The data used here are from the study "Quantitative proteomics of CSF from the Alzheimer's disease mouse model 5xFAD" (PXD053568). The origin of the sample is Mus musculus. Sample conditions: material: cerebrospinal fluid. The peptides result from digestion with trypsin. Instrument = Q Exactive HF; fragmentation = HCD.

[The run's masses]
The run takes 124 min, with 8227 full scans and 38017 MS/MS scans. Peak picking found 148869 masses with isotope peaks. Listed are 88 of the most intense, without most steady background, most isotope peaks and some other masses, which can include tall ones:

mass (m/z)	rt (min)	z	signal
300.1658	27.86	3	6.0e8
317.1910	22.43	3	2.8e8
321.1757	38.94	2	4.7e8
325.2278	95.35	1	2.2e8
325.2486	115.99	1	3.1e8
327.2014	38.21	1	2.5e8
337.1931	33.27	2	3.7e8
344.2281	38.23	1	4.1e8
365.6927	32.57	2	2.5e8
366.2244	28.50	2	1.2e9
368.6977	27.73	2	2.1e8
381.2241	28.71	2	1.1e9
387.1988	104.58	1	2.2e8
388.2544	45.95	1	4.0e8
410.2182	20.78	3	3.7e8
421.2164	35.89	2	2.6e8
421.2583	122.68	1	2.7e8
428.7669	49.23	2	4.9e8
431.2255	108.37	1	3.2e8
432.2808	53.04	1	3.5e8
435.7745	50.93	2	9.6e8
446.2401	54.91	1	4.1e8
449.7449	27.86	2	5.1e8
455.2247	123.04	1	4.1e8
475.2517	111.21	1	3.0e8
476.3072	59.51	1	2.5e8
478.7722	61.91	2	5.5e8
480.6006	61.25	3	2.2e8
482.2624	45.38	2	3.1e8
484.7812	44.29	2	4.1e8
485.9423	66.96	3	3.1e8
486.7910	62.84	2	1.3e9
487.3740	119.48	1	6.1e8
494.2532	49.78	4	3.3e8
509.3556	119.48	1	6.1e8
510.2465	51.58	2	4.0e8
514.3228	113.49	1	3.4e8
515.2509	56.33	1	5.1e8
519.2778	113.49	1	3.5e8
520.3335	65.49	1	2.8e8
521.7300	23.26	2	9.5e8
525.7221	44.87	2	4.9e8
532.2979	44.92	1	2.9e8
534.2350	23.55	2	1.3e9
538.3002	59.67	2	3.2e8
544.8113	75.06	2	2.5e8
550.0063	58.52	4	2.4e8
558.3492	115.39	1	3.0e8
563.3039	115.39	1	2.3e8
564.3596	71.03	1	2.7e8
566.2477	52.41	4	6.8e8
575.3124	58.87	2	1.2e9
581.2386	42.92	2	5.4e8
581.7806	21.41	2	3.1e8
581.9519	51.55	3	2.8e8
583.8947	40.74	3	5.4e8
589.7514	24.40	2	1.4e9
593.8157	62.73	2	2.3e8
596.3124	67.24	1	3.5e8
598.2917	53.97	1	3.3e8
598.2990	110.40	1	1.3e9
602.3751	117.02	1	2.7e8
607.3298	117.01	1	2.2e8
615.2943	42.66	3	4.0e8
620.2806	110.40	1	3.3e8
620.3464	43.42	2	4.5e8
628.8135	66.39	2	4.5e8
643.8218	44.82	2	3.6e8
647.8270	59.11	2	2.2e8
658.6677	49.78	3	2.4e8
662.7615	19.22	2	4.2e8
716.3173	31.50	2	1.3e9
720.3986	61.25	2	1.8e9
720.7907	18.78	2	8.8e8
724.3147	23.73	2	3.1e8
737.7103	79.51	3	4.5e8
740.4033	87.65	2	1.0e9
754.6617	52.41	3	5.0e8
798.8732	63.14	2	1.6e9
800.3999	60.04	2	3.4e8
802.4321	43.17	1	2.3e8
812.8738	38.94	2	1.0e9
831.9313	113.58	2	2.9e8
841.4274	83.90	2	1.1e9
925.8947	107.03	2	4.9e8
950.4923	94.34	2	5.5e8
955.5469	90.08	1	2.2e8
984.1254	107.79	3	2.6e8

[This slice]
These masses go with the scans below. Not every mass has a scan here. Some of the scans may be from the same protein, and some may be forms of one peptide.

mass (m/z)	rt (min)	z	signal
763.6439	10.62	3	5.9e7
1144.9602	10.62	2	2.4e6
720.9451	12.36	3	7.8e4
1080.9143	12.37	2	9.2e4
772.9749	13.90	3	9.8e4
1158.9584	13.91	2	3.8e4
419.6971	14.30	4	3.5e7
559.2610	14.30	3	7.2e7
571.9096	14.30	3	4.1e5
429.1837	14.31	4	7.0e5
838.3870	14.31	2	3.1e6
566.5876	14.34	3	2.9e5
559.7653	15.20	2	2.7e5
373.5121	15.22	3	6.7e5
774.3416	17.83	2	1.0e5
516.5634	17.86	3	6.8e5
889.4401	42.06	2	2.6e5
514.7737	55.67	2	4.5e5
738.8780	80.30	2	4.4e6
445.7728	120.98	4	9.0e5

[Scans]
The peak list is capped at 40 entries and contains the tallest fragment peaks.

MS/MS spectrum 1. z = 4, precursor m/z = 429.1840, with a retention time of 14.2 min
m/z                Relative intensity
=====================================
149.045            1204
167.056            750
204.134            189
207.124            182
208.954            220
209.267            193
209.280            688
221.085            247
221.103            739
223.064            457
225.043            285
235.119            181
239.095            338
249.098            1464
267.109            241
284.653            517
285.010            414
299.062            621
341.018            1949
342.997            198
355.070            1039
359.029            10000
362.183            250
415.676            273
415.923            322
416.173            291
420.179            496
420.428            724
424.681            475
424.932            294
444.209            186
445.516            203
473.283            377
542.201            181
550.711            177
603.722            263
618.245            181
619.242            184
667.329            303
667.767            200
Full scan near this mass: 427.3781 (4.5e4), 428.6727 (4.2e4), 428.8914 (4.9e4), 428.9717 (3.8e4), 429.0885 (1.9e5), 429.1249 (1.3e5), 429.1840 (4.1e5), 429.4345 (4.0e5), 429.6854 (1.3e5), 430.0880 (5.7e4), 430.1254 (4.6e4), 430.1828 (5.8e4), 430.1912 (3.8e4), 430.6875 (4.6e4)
Suggested sequence: EHIPHTEQQDQEGK plus a calcium ion in place of two protons (+37.947 Da), site not determined, tentative
Protein: SPARC-like protein 1 (Sparcl1, P70663), if the peptide is right
Matched peaks: 204.134 = y2; 550.711 = y9++; 619.242 = y10++; 667.767 = y11++; 445.516 = y11+++; 267.109 = b2; 444.209 = y4-NH3; 542.201 = y9-NH3++; 249.098 = b2-H2O; 362.183 = b3-H2O; 618.245 = b10-H2O++; 424.681 = parent-H2O++++; 424.932 = parent-H2O++++ isotope

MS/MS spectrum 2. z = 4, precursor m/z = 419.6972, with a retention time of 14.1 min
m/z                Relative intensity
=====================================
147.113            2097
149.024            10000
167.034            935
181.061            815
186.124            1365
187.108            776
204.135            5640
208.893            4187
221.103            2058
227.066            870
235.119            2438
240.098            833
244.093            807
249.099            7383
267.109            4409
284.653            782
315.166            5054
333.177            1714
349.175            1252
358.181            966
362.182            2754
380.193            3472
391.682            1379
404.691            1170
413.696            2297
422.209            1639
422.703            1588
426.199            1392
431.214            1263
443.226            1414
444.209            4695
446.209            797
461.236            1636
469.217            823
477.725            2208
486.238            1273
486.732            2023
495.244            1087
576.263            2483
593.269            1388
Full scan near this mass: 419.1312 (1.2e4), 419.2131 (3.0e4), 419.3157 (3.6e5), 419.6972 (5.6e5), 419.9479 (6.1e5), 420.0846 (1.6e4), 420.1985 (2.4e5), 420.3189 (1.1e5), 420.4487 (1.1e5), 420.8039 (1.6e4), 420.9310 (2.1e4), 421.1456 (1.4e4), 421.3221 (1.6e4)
Suggested sequence: EHIPHTEQQDQEGK, firm
Protein: SPARC-like protein 1 (Sparcl1, P70663)
Matched peaks: 147.113 = y1; 204.135 = y2; 333.177 = y3; 461.236 = y4; 576.263 = y5; 267.109 = b2; 380.193 = b3; 358.181 = b6++; 422.703 = b7++; 486.732 = b8++; 186.124 = y2-H2O; 187.108 = y2-NH3; 315.166 = y3-H2O; 443.226 = y4-H2O; 444.209 = y4-NH3; 249.099 = b2-H2O; 362.182 = b3-H2O; 349.175 = b6-H2O++; 413.696 = b7-H2O++; 477.725 = b8-H2O++; 235.119 = internal PH; 244.093 = internal QD; 593.269 = internal PHTEQ

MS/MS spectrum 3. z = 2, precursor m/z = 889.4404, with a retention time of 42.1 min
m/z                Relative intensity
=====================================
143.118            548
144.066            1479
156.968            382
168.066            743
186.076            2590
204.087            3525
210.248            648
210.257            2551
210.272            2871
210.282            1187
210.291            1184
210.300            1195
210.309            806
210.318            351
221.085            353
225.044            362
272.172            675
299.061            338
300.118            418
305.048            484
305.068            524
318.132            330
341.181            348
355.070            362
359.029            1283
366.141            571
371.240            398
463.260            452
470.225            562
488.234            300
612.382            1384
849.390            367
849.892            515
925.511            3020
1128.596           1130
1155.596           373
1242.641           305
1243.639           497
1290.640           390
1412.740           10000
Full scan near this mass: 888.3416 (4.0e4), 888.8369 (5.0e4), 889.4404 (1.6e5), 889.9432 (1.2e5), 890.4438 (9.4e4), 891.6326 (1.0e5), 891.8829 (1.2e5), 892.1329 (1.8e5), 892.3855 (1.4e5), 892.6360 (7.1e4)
Suggested sequence: AVSTEPTDAAVVPR, carrying O-linked sugar of composition HexNAc1Hex1 (+365.132 Da) at an undetermined site, good
Protein: SPARC-like protein 1 (Sparcl1, P70663)
Matched peaks: 272.172 = y2; 371.240 = y3; 612.382 = y6; 925.511 = y9; 463.260 = y9++; 1155.596 = y11; 1242.641 = y12; 488.234 = b5; 341.181 = b4-H2O; 470.225 = b5-H2O; 143.118 = a2; 144.066 = ox HexNAc fragment; 168.066 = ox HexNAc-2H2O; 186.076 = ox HexNAc-H2O; 204.087 = ox HexNAc; 366.141 = ox HexHexNAc; 1412.740 = Y0; 300.118 = internal STE-H2O; 318.132 = internal STE

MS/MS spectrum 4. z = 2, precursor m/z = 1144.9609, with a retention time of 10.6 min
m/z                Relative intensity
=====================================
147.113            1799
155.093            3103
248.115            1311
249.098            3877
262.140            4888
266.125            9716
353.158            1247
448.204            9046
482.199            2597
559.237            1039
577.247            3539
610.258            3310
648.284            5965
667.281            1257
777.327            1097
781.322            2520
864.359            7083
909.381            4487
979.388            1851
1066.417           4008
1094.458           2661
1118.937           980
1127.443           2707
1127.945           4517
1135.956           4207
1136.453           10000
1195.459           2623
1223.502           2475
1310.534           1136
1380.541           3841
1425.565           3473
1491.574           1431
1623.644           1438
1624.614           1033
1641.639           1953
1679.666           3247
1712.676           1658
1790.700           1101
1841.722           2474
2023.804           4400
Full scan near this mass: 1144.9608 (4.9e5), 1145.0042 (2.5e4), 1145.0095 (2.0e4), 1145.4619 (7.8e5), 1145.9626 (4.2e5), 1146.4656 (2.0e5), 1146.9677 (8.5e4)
Suggested sequence: HQSEQGNQGQESDSEAEGEDK, firm
Protein: SPARC-like protein 1 (Sparcl1, P70663)
Matched peaks: 147.113 = y1; 262.140 = y2; 448.204 = y4; 577.247 = y5; 648.284 = y6; 777.327 = y7; 864.359 = y8; 979.388 = y9; 1066.417 = y10; 1195.459 = y11; 1380.541 = y13; 1679.666 = y16; 2023.804 = y19; 266.125 = b2; 353.158 = b3; 482.199 = b4; 610.258 = b5; 667.281 = b6; 781.322 = b7; 909.381 = b8; 1094.458 = b10; 1223.502 = b11; 1310.534 = b12; 1425.565 = b13; 1641.639 = b15; 1712.676 = b16; 1841.722 = b17; 559.237 = y5-H2O; 1491.574 = y14-NH3; 1790.700 = y17-NH3; 248.115 = b2-H2O; 249.098 = b2-NH3; 1624.614 = b15-NH3; 1135.956 = parent-H2O++; 1136.453 = parent-NH3++

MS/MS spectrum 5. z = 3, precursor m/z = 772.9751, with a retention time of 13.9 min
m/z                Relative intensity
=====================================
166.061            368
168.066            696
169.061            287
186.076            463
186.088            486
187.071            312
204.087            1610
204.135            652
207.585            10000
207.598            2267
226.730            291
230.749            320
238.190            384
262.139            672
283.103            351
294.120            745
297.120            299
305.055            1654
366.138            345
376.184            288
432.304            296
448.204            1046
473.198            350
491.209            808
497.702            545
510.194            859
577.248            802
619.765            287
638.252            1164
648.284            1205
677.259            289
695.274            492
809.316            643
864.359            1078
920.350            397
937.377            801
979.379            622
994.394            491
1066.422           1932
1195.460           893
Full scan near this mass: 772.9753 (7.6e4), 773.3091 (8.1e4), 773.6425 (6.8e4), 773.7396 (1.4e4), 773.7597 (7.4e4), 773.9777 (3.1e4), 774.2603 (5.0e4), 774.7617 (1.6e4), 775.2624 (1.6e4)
Against scan 4, this peptide measures about 28.00 Da heavier. The peaks in common include that scan's y2, y4, y5, y6, y8, y9, y10 and y11. Shifted by that mass: that scan's b2 to 294.120, b4 to 510.194, b5 to 638.252, b6 to 695.274, b7 to 809.316.
Suggested sequence: [+27.9949]-HQSEQGNQGQESDSEAEGEDK, good
Protein: SPARC-like protein 1 (Sparcl1, P70663)
Matched peaks: 262.139 = y2; 448.204 = y4; 577.248 = y5; 648.284 = y6; 864.359 = y8; 979.379 = y9; 1066.422 = y10; 1195.460 = y11; 166.061 = b1; 294.120 = b2; 510.194 = b4; 638.252 = b5; 695.274 = b6; 809.316 = b7; 937.377 = b8; 994.394 = b9; 497.702 = b9++; 677.259 = b6-H2O; 920.350 = b8-NH3; 169.061 = internal EG-H2O; 186.088 = internal QG; 187.071 = internal EG; 473.198 = internal QSEQ

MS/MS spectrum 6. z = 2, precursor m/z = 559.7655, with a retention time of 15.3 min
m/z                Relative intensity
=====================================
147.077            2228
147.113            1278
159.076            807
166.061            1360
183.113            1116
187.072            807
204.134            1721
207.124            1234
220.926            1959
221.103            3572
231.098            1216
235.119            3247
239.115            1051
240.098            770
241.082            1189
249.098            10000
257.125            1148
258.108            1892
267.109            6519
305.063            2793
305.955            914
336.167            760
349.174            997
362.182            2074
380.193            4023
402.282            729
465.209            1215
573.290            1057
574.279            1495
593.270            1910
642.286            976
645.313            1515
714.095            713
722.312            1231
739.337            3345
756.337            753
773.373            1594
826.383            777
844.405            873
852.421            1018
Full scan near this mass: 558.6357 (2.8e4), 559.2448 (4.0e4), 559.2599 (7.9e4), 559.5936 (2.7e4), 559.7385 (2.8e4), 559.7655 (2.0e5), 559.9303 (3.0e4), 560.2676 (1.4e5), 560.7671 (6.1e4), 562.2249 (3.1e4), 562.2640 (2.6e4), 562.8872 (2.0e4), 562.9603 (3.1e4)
Suggested sequence: EHIPHTEQQ, firm
Protein: SPARC-like protein 1 (Sparcl1, P70663)
Matched peaks: 147.077 = y1; 642.286 = y5; 739.337 = y6; 852.421 = y7; 267.109 = b2; 380.193 = b3; 257.125 = y2-H2O; 258.108 = y2-NH3; 722.312 = y6-NH3; 249.098 = b2-H2O; 362.182 = b3-H2O; 349.174 = b6-H2O++; 826.383 = b7-H2O; 239.115 = a2; 207.124 = internal PH-CO; 231.098 = internal TE; 235.119 = internal PH; 336.167 = internal PHT; 465.209 = internal PHTE; 593.270 = internal PHTEQ

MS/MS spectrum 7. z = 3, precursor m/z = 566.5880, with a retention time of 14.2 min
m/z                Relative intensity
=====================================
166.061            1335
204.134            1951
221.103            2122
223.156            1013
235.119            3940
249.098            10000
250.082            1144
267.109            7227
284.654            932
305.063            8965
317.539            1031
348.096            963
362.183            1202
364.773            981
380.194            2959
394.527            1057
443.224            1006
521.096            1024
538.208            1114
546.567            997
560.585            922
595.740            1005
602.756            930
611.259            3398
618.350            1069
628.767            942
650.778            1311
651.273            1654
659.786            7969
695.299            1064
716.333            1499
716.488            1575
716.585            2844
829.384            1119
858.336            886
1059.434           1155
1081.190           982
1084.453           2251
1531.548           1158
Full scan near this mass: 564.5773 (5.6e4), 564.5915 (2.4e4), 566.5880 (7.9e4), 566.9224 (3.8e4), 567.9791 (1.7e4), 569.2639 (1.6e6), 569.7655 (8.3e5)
Suggested sequence: EHIPHTEQQDQEGK, carrying a sodium ion in place of a proton (+21.982 Da) at an undetermined site, tentative
Protein: SPARC-like protein 1 (Sparcl1, P70663), if the peptide is right
Matched peaks: 204.134 = y2; 1084.453 = y9; 611.259 = y10++; 659.786 = y11++; 716.333 = y12++; 267.109 = b2; 380.194 = b3; 443.224 = y4-H2O; 650.778 = y11-H2O++; 651.273 = y11-NH3++; 249.098 = b2-H2O; 362.183 = b3-H2O; 560.585 = parent-H2O+++; 235.119 = internal PH

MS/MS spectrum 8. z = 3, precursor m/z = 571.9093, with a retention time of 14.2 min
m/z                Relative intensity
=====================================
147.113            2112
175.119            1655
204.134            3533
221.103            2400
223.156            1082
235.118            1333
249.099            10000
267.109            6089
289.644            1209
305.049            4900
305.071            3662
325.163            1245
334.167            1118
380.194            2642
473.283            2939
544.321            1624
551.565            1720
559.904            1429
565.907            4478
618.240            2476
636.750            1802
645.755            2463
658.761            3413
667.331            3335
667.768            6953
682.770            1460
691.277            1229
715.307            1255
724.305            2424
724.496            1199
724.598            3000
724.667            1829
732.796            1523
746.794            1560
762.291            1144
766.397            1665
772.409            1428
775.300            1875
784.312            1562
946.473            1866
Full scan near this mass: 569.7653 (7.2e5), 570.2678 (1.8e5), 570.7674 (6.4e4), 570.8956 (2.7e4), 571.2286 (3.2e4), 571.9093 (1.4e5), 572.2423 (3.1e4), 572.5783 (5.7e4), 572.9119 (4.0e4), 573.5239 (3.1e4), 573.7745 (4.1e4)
Suggested sequence: EHIPHTEQQDQEGK with a calcium ion in place of two protons (+37.947 Da); the site is not settled, tentative
Protein: SPARC-like protein 1 (Sparcl1, P70663), if the peptide is right
Matched peaks: 147.113 = y1; 204.134 = y2; 667.768 = y11++; 724.305 = y12++; 267.109 = b2; 380.194 = b3; 691.277 = b11++; 784.312 = b13++; 658.761 = y11-H2O++; 715.307 = y12-H2O++; 249.099 = b2-H2O; 618.240 = b10-H2O++; 682.770 = b11-NH3++; 746.794 = b12-H2O++; 775.300 = b13-H2O++; 565.907 = parent-H2O+++; 235.118 = internal PH

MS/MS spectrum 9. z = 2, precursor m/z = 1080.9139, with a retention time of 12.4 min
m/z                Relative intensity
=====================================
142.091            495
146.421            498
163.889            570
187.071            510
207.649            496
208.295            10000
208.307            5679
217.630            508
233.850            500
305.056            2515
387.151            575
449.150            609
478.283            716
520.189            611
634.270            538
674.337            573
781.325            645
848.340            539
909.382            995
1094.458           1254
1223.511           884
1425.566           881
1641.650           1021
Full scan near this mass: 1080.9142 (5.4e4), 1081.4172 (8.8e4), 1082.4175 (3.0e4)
Relative to scan 4, the neutral mass is about 128.09 Da lighter. The peaks in common include that scan's b7, b8, b10, b11, b13 and b15. Shifted by that mass: scan 4's y5 to 449.150 (y4 here), y6 to 520.189 (y5 here).
Suggested sequence: HQSEQGNQGQESDSEAEGED, good
Protein: SPARC-like protein 1 (Sparcl1, P70663)
Matched peaks: 449.150 = y4; 520.189 = y5; 781.325 = b7; 909.382 = b8; 1094.458 = b10; 1223.511 = b11; 1425.566 = b13; 1641.650 = b15; 848.340 = b16-NH3++; 387.151 = internal EAEG

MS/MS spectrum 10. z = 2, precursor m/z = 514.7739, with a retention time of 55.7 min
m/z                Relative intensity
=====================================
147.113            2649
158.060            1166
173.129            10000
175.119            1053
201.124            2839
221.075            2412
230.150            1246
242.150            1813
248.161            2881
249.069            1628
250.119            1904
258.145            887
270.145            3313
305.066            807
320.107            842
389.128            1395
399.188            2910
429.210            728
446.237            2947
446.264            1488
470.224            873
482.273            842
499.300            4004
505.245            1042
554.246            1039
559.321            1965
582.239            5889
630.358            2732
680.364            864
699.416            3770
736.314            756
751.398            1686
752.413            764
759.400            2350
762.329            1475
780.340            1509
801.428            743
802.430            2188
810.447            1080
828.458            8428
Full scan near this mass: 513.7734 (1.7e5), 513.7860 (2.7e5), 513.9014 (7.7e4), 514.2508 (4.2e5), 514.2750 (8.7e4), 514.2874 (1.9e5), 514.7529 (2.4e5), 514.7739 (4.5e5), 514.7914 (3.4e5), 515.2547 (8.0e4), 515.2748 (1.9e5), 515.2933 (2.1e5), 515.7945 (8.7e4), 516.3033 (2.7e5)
Suggested sequence: [+27.9949]-AGLEAIGNQK, good
Protein: SPARC-like protein 1 (Sparcl1, P70663)
Matched peaks: 147.113 = y1; 446.237 = y4; 559.321 = y5; 630.358 = y6; 759.400 = y7; 270.145 = b3; 399.188 = b4; 470.224 = b5; 258.145 = y2-NH3; 429.210 = y4-NH3; 242.150 = a3

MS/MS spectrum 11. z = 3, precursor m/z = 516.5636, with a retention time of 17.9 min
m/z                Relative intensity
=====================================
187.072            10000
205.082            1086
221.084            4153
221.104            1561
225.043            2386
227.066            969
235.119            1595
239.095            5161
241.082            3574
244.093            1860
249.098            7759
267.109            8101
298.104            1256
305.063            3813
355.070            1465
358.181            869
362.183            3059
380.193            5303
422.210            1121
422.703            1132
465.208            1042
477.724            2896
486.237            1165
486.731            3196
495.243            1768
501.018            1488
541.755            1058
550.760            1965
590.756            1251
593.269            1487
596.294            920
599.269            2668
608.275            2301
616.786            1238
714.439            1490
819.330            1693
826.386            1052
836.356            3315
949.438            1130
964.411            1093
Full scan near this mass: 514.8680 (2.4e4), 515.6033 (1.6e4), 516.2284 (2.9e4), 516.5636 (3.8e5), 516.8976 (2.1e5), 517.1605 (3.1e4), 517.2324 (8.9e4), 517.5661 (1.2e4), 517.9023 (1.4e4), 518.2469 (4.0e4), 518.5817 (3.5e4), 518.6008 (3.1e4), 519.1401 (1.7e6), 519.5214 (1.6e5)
Compared with scan 2, the neutral mass is about 128.09 Da lighter. Recurring here: that scan's b2, b3, b6++, b7++ and b8++. Moved by the same mass: scan 2's y3 to 205.082 (y2 here).
Suggested sequence: EHIPHTEQQDQEG, firm
Protein: SPARC-like protein 1 (Sparcl1, P70663)
Matched peaks: 205.082 = y2; 267.109 = b2; 380.193 = b3; 358.181 = b6++; 422.703 = b7++; 486.731 = b8++; 550.760 = b9++; 608.275 = b10++; 187.072 = y2-H2O; 249.098 = b2-H2O; 362.183 = b3-H2O; 596.294 = b5-H2O; 826.386 = b7-H2O; 477.724 = b8-H2O++; 541.755 = b9-H2O++; 599.269 = b10-H2O++; 235.119 = internal PH; 244.093 = internal QD; 465.208 = internal PHTE; 593.269 = internal PHTEQ

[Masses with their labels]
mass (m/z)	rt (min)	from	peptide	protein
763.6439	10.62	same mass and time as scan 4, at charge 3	HQSEQGNQGQESDSEAEGEDK	Sparcl1
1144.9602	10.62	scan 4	HQSEQGNQGQESDSEAEGEDK	Sparcl1
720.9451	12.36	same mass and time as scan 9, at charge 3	HQSEQGNQGQESDSEAEGED	Sparcl1
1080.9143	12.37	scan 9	HQSEQGNQGQESDSEAEGED	Sparcl1
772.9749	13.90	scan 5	[+27.9949]-HQSEQGNQGQESDSEAEGEDK	Sparcl1
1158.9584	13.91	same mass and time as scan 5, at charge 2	[+27.9949]-HQSEQGNQGQESDSEAEGEDK	Sparcl1
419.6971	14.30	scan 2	EHIPHTEQQDQEGK	Sparcl1
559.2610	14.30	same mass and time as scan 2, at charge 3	EHIPHTEQQDQEGK	Sparcl1
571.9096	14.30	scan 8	EHIPHTEQQDQEGK, carrying a calcium ion in place of two protons (+37.947 Da) at an undetermined site (only a guess)	Sparcl1, if the peptide is right
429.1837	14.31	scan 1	EHIPHTEQQDQEGK and a calcium ion in place of two protons (+37.947 Da), position not fixed by the fragments (only a guess)	Sparcl1, if the peptide is right
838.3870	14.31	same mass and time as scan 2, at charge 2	EHIPHTEQQDQEGK	Sparcl1
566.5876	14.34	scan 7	EHIPHTEQQDQEGK with a sodium ion in place of a proton (+21.982 Da); the site is not settled (only a guess)	Sparcl1, if the peptide is right
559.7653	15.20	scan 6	EHIPHTEQQ	Sparcl1
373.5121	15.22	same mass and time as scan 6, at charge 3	EHIPHTEQQ	Sparcl1
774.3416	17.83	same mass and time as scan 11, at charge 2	EHIPHTEQQDQEG	Sparcl1
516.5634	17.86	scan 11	EHIPHTEQQDQEG	Sparcl1
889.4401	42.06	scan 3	AVSTEPTDAAVVPR, carrying O-linked sugar of composition HexNAc1Hex1 (+365.132 Da) at an undetermined site	Sparcl1
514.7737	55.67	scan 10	[+27.9949]-AGLEAIGNQK	Sparcl1
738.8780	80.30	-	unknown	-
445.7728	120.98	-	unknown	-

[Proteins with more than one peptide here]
- Scans 2, 3, 4, 5, 6, 9, 10 and 11: 7 peptides of SPARC-like protein 1 (Sparcl1, P70663). These scans cover residues 259-279, 285-308 and 314-327 of its 650 residues. Scans 1, 7 and 8 may belong here too.